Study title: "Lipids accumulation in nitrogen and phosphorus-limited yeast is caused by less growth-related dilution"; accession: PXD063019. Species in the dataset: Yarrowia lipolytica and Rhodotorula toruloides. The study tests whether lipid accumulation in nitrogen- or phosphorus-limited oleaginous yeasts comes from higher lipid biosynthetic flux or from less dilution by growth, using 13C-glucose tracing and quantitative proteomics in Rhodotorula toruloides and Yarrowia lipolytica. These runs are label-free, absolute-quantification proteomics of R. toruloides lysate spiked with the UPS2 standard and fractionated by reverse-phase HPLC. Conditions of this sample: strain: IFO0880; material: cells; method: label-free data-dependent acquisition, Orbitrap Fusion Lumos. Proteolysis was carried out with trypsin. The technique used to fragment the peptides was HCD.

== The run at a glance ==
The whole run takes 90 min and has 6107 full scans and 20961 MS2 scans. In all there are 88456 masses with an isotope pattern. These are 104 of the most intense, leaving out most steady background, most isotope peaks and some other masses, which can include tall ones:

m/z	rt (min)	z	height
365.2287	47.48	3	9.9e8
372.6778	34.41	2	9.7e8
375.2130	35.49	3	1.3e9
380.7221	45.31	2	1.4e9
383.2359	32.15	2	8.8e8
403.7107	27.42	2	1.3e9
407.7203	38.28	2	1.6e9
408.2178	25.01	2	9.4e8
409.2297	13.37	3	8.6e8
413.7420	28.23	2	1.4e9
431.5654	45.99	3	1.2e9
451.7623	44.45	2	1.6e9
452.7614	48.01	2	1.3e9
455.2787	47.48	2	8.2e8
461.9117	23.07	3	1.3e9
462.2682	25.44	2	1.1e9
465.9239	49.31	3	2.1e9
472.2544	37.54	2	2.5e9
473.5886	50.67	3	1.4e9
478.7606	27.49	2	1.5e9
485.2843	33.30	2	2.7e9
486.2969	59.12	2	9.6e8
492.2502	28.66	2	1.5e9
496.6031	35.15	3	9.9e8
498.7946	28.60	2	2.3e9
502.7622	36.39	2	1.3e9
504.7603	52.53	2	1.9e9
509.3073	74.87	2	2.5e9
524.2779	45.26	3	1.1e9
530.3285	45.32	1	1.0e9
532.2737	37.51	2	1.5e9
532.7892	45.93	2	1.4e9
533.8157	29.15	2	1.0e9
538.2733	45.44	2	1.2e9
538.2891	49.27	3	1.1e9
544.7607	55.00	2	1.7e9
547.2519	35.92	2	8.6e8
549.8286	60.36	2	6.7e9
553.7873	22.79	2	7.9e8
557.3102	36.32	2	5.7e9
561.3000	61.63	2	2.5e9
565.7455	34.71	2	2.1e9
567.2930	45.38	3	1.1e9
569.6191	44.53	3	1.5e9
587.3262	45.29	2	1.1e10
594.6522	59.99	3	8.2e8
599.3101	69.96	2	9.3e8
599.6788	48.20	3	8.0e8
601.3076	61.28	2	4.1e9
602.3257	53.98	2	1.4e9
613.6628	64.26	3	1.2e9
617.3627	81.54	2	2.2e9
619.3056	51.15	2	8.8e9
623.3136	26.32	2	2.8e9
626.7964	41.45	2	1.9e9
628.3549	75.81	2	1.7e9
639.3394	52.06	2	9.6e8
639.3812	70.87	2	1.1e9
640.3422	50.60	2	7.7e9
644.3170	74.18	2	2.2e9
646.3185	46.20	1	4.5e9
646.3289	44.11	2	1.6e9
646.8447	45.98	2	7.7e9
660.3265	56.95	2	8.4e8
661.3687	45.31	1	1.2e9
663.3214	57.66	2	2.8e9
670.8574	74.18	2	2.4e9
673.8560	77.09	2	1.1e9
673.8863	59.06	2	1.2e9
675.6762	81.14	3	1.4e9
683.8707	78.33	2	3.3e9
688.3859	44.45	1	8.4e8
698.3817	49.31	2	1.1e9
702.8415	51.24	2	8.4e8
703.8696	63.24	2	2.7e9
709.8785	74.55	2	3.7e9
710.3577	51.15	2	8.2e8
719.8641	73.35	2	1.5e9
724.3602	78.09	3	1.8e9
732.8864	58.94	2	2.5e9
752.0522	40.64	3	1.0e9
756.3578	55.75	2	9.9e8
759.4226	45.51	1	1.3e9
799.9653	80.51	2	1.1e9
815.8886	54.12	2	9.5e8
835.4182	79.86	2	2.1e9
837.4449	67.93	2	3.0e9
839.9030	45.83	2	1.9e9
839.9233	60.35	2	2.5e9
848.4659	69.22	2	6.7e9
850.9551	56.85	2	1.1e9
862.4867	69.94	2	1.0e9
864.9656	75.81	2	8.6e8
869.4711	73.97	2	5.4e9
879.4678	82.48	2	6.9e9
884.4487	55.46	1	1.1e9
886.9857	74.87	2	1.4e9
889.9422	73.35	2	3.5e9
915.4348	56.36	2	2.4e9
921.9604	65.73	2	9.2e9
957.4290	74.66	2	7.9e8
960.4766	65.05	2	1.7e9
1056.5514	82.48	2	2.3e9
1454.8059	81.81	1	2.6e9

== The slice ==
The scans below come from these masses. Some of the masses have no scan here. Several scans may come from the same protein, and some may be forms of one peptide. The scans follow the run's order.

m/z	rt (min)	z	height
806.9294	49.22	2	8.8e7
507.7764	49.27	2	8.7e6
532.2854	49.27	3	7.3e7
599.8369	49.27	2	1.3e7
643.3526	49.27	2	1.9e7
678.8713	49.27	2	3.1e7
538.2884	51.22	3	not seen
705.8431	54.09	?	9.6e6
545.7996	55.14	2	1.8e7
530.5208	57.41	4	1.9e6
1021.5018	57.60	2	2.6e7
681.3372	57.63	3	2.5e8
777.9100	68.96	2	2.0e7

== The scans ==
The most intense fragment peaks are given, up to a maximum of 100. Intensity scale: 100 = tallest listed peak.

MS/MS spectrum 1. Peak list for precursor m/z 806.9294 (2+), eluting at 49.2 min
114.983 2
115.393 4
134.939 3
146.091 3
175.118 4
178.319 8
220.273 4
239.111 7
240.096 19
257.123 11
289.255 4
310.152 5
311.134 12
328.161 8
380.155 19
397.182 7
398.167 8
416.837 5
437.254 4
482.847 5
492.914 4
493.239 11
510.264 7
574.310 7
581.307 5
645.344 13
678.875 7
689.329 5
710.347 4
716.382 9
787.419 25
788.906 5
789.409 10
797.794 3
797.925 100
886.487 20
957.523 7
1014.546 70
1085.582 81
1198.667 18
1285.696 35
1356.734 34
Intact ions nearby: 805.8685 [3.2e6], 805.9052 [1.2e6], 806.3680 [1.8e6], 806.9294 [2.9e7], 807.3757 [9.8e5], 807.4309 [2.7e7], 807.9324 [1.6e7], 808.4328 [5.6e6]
Annotated peaks:
175.118,y1 +R
437.254,y3 +YV
574.310,y4 +H
645.344,y5 +A
716.382,y6 +A
787.419,y7 +A
886.487,y8 +V
957.523,y9 +A
1014.546,y10 +G
1085.582,y11 +A
1198.667,y12 +I
1285.696,y13 +S
1356.734,y14 +A
678.875,y14++
257.123,b2 +QQ
328.161,b3 +A
239.111,b2-H2O
240.096,b2-NH3
310.152,b3-H2O
311.134,b3-NH3
397.182,b4-H2O
398.167,b4-NH3
510.264,b5-H2O
581.307,b6-H2O
710.347,b8-NH3
797.925,parent-H2O++
ID: QQASIAGAVAAAHYVR 99%

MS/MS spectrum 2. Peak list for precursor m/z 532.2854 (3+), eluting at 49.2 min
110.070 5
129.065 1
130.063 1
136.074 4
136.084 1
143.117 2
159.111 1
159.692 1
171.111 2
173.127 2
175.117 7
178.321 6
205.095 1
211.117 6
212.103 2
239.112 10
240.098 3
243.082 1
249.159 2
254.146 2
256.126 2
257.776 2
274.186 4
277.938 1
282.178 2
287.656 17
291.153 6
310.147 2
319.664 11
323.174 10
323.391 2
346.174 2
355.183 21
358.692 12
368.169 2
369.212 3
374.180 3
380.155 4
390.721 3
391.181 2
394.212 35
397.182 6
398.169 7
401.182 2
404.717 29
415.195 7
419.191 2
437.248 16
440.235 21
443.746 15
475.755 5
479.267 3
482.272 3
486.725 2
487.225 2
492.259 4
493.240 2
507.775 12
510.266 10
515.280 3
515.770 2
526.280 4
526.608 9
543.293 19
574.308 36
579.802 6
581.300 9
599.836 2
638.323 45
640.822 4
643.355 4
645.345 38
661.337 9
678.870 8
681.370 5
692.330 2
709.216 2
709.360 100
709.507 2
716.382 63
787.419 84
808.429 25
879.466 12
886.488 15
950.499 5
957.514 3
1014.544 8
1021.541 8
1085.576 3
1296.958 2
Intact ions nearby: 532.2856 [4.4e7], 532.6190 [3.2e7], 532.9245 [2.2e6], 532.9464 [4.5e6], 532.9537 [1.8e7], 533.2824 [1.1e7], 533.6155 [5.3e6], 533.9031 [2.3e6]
Annotated peaks: nothing assigned
ID: no confident match

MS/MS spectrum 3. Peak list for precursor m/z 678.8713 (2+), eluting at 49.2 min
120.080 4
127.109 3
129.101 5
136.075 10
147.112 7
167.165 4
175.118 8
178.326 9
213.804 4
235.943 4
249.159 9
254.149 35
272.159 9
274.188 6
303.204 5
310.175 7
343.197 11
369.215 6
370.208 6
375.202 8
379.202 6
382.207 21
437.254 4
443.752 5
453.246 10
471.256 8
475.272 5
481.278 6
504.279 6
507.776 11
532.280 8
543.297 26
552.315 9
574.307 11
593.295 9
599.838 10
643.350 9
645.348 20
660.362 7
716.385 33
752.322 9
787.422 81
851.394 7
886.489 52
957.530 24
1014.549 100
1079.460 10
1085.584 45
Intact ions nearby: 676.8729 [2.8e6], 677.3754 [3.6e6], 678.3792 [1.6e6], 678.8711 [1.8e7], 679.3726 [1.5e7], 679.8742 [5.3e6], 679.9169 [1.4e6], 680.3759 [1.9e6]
Against scan 1, the neutral mass is about 256.12 Da lighter. Shared peaks include that scan's y4, y5, y6, y7, y8, y9, y10 and y11.
Annotated peaks:
175.118,y1 +R
274.188,y2 +V
437.254,y3 +Y
574.307,y4 +H
645.348,y5 +A
716.385,y6 +A
787.422,y7 +A
886.489,y8 +V
443.752,y8++
957.530,y9 +A
1014.549,y10 +G
507.776,y10++
1085.584,y11 +A
543.297,y11++
599.838,y12++ +I
643.350,y13++ +S
272.159,b3 +ASI
343.197,b4 +A
471.256,b6 +GA
254.149,b3-H2O
382.207,b5-H2O
453.246,b6-H2O
552.315,b7-H2O
136.075,imm Y
ID: ASIAGAVAAAHYVR 99%

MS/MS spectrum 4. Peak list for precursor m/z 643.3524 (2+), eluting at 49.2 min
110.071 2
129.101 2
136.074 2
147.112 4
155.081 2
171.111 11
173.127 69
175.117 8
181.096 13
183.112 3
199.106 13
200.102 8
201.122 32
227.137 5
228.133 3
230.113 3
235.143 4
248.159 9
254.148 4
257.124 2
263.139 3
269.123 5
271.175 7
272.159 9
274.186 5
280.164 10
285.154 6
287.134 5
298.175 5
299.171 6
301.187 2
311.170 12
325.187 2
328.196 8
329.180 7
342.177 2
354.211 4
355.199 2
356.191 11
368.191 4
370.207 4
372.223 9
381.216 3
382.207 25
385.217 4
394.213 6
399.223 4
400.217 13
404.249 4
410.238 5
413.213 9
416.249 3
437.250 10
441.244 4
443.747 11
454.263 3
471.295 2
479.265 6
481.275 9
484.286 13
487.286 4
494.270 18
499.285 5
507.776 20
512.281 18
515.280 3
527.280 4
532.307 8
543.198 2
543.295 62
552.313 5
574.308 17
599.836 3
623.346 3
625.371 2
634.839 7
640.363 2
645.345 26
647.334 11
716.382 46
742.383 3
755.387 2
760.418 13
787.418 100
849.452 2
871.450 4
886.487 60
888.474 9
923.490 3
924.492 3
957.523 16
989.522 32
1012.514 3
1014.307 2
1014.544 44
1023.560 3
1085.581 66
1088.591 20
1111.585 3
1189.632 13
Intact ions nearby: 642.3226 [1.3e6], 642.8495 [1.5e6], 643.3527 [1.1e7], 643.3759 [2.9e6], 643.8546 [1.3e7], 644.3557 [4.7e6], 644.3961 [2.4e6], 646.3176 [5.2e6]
Against scan 3, this peptide measures about 71.04 Da lighter. The two peak together, so the shorter may have broken off the longer in the ion source. The peaks in common include scan 3's y8, y8++, y9, y10, y10++, y11, y11++ and y12++. Moved by the same mass: scan 3's b3 to 201.122 (b2 here), b4 to 272.159 (b3 here), b6 to 400.217 (b5 here).
Annotated peaks:
175.117,y1 +R
274.186,y2 +V
437.250,y3 +Y
574.308,y4 +H
645.345,y5 +A
716.382,y6 +A
787.418,y7 +A
394.213,y7++
886.487,y8 +V
443.747,y8++
957.523,y9 +A
479.265,y9++
1014.544,y10 +G
507.776,y10++
1085.581,y11 +A
543.295,y11++
599.836,y12++ +I
201.122,b2 +SI
272.159,b3 +A
329.180,b4 +G
400.217,b5 +A
499.285,b6 +V
849.452,b10
1012.514,b11 +Y
1111.585,b12 +V
183.112,b2-H2O
254.148,b3-H2O
311.170,b4-H2O
382.207,b5-H2O
481.275,b6-H2O
552.313,b7-H2O
623.346,b8-H2O
173.127,a2
301.187,a4
372.223,a5
634.839,parent-NH3++
171.111,int(AV)
200.102,int(AGA)
228.133,int(GAV)
235.143,int(YV-CO)
263.139,int(YV)
299.171,int(AGAV)
110.071,imm H
136.074,imm Y
ID: SIAGAVAAAHYVR 99%

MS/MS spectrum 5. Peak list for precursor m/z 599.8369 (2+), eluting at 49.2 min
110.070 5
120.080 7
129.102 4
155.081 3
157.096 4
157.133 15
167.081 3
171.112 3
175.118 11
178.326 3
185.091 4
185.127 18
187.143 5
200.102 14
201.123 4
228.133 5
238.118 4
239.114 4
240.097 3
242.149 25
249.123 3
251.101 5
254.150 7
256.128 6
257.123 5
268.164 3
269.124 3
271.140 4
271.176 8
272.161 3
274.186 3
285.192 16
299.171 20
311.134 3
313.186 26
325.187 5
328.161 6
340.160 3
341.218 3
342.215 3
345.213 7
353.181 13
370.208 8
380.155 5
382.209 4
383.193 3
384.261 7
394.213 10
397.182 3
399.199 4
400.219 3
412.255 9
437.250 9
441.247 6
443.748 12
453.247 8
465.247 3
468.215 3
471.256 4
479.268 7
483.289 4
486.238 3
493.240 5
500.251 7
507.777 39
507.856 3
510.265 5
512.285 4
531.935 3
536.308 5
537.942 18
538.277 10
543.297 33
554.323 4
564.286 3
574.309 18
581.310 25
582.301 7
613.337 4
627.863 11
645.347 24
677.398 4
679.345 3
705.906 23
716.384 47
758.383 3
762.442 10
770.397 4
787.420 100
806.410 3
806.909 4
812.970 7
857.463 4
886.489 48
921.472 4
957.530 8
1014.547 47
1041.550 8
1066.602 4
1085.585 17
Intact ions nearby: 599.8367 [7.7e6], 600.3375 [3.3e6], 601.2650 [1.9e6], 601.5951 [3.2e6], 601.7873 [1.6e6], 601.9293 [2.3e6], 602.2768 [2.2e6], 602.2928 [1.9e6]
Against scan 4, the neutral mass is about 87.03 Da lighter. The two peak together, so the shorter may have broken off the longer in the ion source. Recurring here: that scan's y8, y8++, y9, y9++, y10, y10++, y11 and y11++. Moved by the same mass: that scan's b3 to 185.127 (b2 here), b4 to 242.149 (b3 here), b5 to 313.186 (b4 here), b6 to 412.255 (b5 here).
Annotated peaks:
175.118,y1 +R
274.186,y2 +V
437.250,y3 +Y
574.309,y4 +H
645.347,y5 +A
716.384,y6 +A
787.420,y7 +A
394.213,y7++
886.489,y8 +V
443.748,y8++
957.530,y9 +A
479.268,y9++
1014.547,y10 +G
507.777,y10++
1085.585,y11 +A
543.297,y11++
185.127,b2 +IA
242.149,b3 +G
313.186,b4 +A
412.255,b5 +V
483.289,b6 +A
770.397,y7-NH3
157.133,a2
285.192,a4
384.261,a5
171.112,int(AV)
200.102,int(AGA)
228.133,int(GAV)
299.171,int(AGAV)
110.070,imm H
ID: IAGAVAAAHYVR 99%

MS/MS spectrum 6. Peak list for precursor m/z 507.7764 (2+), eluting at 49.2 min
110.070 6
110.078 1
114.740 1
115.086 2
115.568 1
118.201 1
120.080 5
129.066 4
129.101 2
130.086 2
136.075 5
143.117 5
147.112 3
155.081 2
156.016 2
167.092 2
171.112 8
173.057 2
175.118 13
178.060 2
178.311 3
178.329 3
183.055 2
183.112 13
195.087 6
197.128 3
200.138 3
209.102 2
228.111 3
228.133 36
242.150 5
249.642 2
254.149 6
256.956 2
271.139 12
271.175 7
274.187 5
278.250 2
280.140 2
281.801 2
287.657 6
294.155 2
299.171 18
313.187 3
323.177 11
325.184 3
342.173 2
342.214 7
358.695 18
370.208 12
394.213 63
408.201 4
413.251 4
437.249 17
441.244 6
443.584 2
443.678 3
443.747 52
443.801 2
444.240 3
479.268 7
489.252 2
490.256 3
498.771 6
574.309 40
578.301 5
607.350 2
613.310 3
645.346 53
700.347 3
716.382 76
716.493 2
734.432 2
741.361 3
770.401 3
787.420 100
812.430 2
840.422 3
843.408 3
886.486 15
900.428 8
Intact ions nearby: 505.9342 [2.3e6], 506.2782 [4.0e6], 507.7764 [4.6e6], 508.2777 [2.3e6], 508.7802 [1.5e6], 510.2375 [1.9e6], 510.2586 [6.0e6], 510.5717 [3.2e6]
Relative to scan 5, this peptide measures about 184.12 Da lighter. The two peak together, so the shorter may have broken off the longer in the ion source. Recurring here: scan 5's y4, y5, y6, y7, y7++, y8, y8++ and y9++. Moved by the same mass: scan 5's b4 to 129.066 (b2 here), b5 to 228.133 (b3 here), b6 to 299.171 (b4 here).
Annotated peaks:
175.118,y1 +R
274.187,y2 +V
437.249,y3 +Y
574.309,y4 +H
645.346,y5 +A
323.177,y5++
716.382,y6 +A
358.695,y6++
787.420,y7 +A
394.213,y7++
886.486,y8 +V
443.747,y8++
479.268,y9++ +A
129.066,b2 +GA
228.133,b3 +V
299.171,b4 +A
370.208,b5 +A
441.244,b6 +A
578.301,b7 +H
741.361,b8 +Y
200.138,a3
271.175,a4
342.214,a5
413.251,a6
498.771,parent-H2O++
143.117,int(AV-CO)
171.112,int(AV)
209.102,int(AH)
242.150,int(AVA)
280.140,int(AAH)
313.187,int(AVAA)
110.070,imm H
136.075,imm Y
ID: GAVAAAHYVR 99%

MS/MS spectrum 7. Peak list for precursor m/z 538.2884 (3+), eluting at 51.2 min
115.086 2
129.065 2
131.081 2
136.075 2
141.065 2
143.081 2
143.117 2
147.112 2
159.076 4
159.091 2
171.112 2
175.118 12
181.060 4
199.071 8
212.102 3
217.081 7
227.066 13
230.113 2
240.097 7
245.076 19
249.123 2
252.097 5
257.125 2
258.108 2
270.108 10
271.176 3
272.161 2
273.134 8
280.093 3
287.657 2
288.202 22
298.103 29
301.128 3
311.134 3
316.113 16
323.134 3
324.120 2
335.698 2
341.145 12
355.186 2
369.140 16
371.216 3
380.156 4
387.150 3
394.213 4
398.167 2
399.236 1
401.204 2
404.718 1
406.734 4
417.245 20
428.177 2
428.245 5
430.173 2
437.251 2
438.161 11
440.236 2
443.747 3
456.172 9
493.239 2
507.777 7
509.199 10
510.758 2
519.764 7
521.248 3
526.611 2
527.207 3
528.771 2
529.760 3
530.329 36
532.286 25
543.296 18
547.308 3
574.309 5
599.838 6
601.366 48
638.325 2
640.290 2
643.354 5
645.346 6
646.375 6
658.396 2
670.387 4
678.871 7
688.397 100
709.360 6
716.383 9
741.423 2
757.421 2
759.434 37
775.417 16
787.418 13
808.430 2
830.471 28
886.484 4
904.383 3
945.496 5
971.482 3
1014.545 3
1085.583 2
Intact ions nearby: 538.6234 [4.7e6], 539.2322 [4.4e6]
Same neutral mass as scan 1, at another charge, but 2 min later. The peaks in common include scan 1's y4, y5, y6, y7, y8, y10, y11 and y14++.
Annotated peaks:
175.118,y1 +R
437.251,y3 +YV
574.309,y4 +H
287.657,y4++
645.346,y5 +A
716.383,y6 +A
787.418,y7 +A
394.213,y7++
886.484,y8 +V
443.747,y8++
1014.545,y10 +GA
507.777,y10++
1085.583,y11 +A
543.296,y11++
599.838,y12++ +I
643.354,y13++ +S
678.871,y14++ +A
257.125,b2 +QQ
240.097,b2-NH3
311.134,b3-NH3
398.167,b4-NH3
638.325,b7-H2O
709.360,b8-H2O
808.430,b9-H2O
532.286,parent-H2O+++
272.161,int(ASI)
136.075,imm Y
ID: QQASIAGAVAAAHYVR 99%

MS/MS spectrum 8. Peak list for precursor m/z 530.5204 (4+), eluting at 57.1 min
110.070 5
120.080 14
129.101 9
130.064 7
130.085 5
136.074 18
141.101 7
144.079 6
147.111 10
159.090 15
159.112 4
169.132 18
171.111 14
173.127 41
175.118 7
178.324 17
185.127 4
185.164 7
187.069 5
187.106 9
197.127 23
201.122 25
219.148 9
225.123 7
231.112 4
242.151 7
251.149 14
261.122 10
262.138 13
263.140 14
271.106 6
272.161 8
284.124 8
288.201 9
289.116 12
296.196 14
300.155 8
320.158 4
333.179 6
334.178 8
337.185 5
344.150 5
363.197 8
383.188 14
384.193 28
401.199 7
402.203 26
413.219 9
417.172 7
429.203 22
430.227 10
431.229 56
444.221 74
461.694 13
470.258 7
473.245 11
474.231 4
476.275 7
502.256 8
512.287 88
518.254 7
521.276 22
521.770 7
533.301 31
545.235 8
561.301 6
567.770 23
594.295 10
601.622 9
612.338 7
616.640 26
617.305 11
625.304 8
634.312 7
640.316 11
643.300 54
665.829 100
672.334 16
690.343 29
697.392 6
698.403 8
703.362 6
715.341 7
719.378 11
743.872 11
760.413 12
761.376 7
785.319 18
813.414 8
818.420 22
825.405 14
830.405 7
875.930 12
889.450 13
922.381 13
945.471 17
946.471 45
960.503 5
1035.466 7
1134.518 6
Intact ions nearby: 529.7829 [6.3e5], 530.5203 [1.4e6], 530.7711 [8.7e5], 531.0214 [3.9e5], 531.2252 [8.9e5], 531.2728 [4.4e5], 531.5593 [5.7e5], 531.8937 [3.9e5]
Annotated peaks:
147.111,y1 +K
785.319,y6
922.381,y7 +H
461.694,y7++
1035.466,y8 +L
1134.518,y9 +V
567.770,y9++
617.305,y10++ +V
665.829,y11++ +P
444.221,y11+++
743.872,y13++ +GV
825.405,y14++ +Y
875.930,y15++ +T
616.640,y16+++ +P
640.316,y17+++ +A
201.122,b2 +SI
272.161,b3 +A
470.258,b5 +PT
690.343,b7 +YG
129.101,y1-H2O
130.085,y1-NH3
672.334,b7-H2O
173.127,a2
296.196,int(VPV)
320.158,int(YGV)
110.070,imm H
136.074,imm Y
ID: SIAPTYGVPVVLHSDHC[+125.0477]AK 99%

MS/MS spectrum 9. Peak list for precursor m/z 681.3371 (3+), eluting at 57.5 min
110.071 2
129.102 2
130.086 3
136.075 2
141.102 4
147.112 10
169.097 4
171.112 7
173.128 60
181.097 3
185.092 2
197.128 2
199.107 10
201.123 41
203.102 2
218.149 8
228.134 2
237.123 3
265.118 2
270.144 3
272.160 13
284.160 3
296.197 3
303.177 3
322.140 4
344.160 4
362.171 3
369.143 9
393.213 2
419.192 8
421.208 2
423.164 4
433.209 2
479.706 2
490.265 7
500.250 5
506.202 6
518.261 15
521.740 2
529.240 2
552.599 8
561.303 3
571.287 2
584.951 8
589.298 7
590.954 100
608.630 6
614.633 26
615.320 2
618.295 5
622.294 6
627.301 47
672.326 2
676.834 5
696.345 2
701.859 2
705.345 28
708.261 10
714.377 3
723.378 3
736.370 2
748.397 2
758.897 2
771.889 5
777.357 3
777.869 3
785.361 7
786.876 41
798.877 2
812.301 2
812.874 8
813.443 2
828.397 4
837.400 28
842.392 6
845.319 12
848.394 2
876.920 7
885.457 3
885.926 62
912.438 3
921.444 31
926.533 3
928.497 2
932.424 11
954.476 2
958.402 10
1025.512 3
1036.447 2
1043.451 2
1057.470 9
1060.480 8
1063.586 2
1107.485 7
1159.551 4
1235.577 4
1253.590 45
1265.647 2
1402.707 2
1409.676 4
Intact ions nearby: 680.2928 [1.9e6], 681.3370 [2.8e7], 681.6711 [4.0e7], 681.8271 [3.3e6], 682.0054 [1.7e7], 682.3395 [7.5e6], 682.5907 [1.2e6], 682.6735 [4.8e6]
Relative to scan 8, this peptide measures about 77.06 Da lighter. Shared peaks include that scan's b2, b3 and y1. Moved by the same mass, divided by the ion's charge: scan 8's y6 to 708.261, y7 to 845.319, y7++ to 423.164, y8 to 958.402, y9 to 1057.470.
Annotated peaks:
147.112,y1 +K
218.149,y2 +A
369.143,y3 +C[+47.9847]
506.202,y4 +H
708.261,y6 +SD
845.319,y7 +H
423.164,y7++
958.402,y8 +L
479.706,y8++
1057.470,y9 +V
529.240,y9++
1253.590,y11 +PV
627.301,y11++
676.834,y12++ +V
1409.676,y13 +G
705.345,y13++
786.876,y14++ +Y
837.400,y15++ +T
885.926,y16++ +P
590.954,y16+++
921.444,y17++ +A
614.633,y17+++
201.123,b2 +SI
272.160,b3 +A
129.102,y1-H2O
130.086,y1-NH3
1235.577,y11-H2O
618.295,y11-H2O++
696.345,y13-H2O++
777.869,y14-H2O++
828.397,y15-H2O++
876.920,y16-H2O++
912.438,y17-H2O++
173.128,a2
141.102,int(AP-CO)
169.097,int(AP)
171.112,int(PT-CO)
181.097,int(PT-H2O)
197.128,int(VP)
199.107,int(PT)
237.123,int(TY-CO)
265.118,int(TY)
270.144,int(APT)
296.197,int(VPV)
322.140,int(TYG)
344.160,int(PTY-H2O)
362.171,int(PTY)
419.192,int(PTYG)
421.208,int(TYGV)
433.209,int(APTY)
518.261,int(PTYGV)
110.071,imm H
136.075,imm Y
ID: SIAPTYGVPVVLHSDHC[+47.9847]AK 90%

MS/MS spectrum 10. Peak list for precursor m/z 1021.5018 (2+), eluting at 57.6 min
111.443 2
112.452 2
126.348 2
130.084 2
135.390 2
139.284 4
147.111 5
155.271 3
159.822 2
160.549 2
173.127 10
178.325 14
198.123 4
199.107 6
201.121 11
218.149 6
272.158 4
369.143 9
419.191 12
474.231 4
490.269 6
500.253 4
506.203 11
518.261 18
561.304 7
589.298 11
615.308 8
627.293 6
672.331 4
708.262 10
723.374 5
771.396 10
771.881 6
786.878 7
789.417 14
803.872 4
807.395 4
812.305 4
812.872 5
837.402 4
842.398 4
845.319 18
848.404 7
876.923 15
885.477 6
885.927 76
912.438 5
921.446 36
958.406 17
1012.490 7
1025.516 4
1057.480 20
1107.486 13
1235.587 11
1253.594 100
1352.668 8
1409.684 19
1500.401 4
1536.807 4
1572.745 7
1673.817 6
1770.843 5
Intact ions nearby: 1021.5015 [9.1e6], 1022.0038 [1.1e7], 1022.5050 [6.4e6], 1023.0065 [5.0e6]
Same neutral mass as scan 9, in a different charge state and at about the same time. The peaks in common include that scan's y8, y9, y11, y13, y14++, y15++, y16++ and y17++.
Annotated peaks:
147.111,y1 +K
218.149,y2 +A
369.143,y3 +C[+47.9847]
506.203,y4 +H
708.262,y6 +SD
845.319,y7 +H
958.406,y8 +L
1057.480,y9 +V
1253.594,y11 +PV
1352.668,y12 +V
1409.684,y13 +G
1572.745,y14 +Y
786.878,y14++
837.402,y15++ +T
1770.843,y16 +P
885.927,y16++
921.446,y17++ +A
201.121,b2 +SI
272.158,b3 +A
789.417,b8
1536.807,b15
130.084,y1-NH3
1235.587,y11-H2O
876.923,y16-H2O++
912.438,y17-H2O++
615.308,b6-H2O
672.331,b7-H2O
771.396,b8-H2O
173.127,a2
1012.490,parent-H2O++
199.107,int(PT)
419.191,int(PTYG)
518.261,int(PTYGV)
ID: SIAPTYGVPVVLHSDHC[+47.9847]AK 90%

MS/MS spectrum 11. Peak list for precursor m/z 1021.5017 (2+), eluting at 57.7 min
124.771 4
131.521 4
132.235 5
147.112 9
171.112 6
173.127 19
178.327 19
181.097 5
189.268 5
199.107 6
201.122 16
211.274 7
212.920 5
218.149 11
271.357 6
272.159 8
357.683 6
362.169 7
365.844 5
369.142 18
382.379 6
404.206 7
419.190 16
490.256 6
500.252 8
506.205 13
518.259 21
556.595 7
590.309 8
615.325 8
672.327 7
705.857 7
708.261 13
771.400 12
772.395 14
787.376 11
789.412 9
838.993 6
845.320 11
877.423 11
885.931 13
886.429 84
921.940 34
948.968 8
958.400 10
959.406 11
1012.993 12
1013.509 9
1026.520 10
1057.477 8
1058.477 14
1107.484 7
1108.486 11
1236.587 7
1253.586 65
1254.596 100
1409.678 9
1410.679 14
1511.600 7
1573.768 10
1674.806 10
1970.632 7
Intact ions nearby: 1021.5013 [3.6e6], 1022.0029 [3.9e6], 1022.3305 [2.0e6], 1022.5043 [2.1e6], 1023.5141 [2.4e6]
Same precursor as scan 10 and at about the same time. Recurring here: that scan's y4, y6, y7, y8, y9, y11, y13 and y16++.
Annotated peaks:
147.112,y1 +K
218.149,y2 +A
369.142,y3 +C[+47.9847]
506.205,y4 +H
708.261,y6 +SD
845.320,y7 +H
958.400,y8 +L
1057.477,y9 +V
1253.586,y11 +PV
1409.678,y13 +GV
885.931,y16++ +PTY
201.122,b2 +SI
272.159,b3 +A
789.412,b8
877.423,y16-NH3++
672.327,b7-H2O
771.400,b8-H2O
173.127,a2
1012.993,parent-NH3++
362.169,int(PTY)
419.190,int(PTYG)
518.259,int(PTYGV)
959.406,y8 13C
1254.596,y11 13C
1410.679,y13 13C
ID: SIAPTYGVPVVLHSDHC[+47.9847]AK 90%

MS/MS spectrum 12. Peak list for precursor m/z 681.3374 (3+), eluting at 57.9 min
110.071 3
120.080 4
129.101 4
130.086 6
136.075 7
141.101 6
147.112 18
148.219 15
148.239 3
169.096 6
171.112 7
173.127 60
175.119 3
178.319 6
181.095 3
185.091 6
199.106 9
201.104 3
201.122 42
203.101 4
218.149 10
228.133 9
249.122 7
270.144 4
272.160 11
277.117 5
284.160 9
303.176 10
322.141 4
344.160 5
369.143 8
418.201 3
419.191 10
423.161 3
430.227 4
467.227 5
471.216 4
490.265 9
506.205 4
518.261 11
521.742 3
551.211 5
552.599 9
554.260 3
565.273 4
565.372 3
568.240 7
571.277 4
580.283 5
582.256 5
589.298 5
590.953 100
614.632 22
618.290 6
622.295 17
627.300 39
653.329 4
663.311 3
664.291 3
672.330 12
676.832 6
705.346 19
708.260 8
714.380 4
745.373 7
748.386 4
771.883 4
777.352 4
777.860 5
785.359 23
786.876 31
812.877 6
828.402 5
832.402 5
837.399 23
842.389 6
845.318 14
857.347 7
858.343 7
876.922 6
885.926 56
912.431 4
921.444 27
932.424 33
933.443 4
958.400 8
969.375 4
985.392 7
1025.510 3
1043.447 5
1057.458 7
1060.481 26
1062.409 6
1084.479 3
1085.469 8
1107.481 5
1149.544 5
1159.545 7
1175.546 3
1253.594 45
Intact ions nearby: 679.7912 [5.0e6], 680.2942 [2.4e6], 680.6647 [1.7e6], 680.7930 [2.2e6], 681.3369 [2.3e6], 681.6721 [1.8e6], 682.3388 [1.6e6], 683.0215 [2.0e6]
The same precursor as scan 9 and at about the same time. Shared peaks include that scan's y12++, y13++, y14++, y15++, y16++, y16+++, y17++ and y17+++.
Annotated peaks:
147.112,y1 +K
218.149,y2 +A
369.143,y3 +C[+47.9847]
506.205,y4 +H
708.260,y6 +SD
845.318,y7 +H
423.161,y7++
958.400,y8 +L
1057.458,y9 +V
1253.594,y11 +PV
627.300,y11++
676.832,y12++ +V
705.346,y13++ +G
786.876,y14++ +Y
837.399,y15++ +T
885.926,y16++ +P
590.953,y16+++
921.444,y17++ +A
614.632,y17+++
201.122,b2 +SI
272.160,b3 +A
129.101,y1-H2O
130.086,y1-NH3
618.290,y11-H2O++
777.860,y14-H2O++
828.402,y15-H2O++
876.922,y16-H2O++
912.431,y17-H2O++
672.330,b7-H2O
173.127,a2
141.101,int(AP-CO)
169.096,int(AP)
171.112,int(PT-CO)
181.095,int(PT-H2O)
199.106,int(PT)
270.144,int(APT)
322.141,int(TYG)
419.191,int(PTYG)
518.261,int(PTYGV)
110.071,imm H
136.075,imm Y
ID: SIAPTYGVPVVLHSDHC[+47.9847]AK 90%

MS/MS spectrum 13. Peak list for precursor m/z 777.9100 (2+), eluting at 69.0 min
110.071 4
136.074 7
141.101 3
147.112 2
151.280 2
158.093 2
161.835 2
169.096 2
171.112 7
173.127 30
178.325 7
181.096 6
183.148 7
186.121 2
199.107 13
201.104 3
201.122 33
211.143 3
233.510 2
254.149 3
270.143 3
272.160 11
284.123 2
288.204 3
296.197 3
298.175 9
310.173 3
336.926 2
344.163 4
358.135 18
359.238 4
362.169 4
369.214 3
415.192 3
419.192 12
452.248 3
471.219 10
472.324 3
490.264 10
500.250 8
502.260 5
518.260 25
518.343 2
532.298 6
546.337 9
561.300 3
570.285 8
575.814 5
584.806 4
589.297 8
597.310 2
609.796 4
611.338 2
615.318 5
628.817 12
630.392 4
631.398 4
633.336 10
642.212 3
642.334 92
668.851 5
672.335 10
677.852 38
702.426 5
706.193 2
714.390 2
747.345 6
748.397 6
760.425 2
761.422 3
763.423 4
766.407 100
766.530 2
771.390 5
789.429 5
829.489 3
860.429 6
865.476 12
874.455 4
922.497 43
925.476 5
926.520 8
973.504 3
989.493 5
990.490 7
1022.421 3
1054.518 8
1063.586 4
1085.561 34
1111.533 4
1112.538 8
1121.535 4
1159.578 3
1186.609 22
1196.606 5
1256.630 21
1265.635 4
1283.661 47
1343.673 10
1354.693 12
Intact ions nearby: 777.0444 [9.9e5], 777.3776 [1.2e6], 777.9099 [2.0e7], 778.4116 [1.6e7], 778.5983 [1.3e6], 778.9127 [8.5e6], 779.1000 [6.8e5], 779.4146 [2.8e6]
Against scan 8, the neutral mass is about 564.25 Da lighter. Recurring here: scan 8's b2 and b3. Shifted by that mass: scan 8's y7 to 358.135 (y3 here), y8 to 471.219 (y4 here).
Annotated peaks:
358.135,y3 +HSD
471.219,y4 +L
570.285,y5 +V
766.407,y7 +PV
865.476,y8 +V
922.497,y9 +G
1085.561,y10 +Y
1186.609,y11 +T
1283.661,y12 +P
642.334,y12++
1354.693,y13 +A
677.852,y13++
201.122,b2 +SI
272.160,b3 +A
369.214,b4 +P
748.397,y7-H2O
584.806,y11-H2O++
668.851,y13-H2O++
254.149,b3-H2O
452.248,b5-H2O
615.318,b6-H2O
672.335,b7-H2O
173.127,a2
141.101,int(AP-CO)
169.096,int(AP)
171.112,int(PT-CO)
181.096,int(PT-H2O)
199.107,int(PT)
270.143,int(APT)
296.197,int(VPV)
362.169,int(PTY)
419.192,int(PTYG)
518.260,int(PTYGV)
546.337,int(PVVLH)
110.071,imm H
136.074,imm Y
ID: SIAPTYGVPVVLHSD 99%

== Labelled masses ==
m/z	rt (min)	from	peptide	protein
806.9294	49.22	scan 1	QQASIAGAVAAAHYVR	fructose-bisphosphate aldolase (A0A0K3CGG0)
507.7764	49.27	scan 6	GAVAAAHYVR	fructose-bisphosphate aldolase (A0A0K3CGG0)
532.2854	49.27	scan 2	not assigned	-
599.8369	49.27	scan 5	IAGAVAAAHYVR	fructose-bisphosphate aldolase (A0A0K3CGG0)
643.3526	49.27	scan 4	SIAGAVAAAHYVR	fructose-bisphosphate aldolase (A0A0K3CGG0)
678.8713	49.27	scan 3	ASIAGAVAAAHYVR	fructose-bisphosphate aldolase (A0A0K3CGG0)
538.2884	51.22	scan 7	QQASIAGAVAAAHYVR	fructose-bisphosphate aldolase (A0A0K3CGG0)
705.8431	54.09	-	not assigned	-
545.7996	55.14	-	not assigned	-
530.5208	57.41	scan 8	SIAPTYGVPVVLHSDHC[+125.0477]AK	fructose-bisphosphate aldolase (A0A0K3CGG0)
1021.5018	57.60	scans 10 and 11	SIAPTYGVPVVLHSDHC[+47.9847]AK	fructose-bisphosphate aldolase (A0A0K3CGG0)
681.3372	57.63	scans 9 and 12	SIAPTYGVPVVLHSDHC[+47.9847]AK	fructose-bisphosphate aldolase (A0A0K3CGG0)
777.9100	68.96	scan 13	SIAPTYGVPVVLHSD	fructose-bisphosphate aldolase (A0A0K3CGG0)

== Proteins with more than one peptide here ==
- Scans 1, 3, 4, 5, 6, 7, 8, 9, 10, 11, 12 and 13: 7 peptides of fructose-bisphosphate aldolase (FGENESH: predicted gene_7.294, A0A0K3CGG0). These scans cover residues 425-459 of its 705 residues.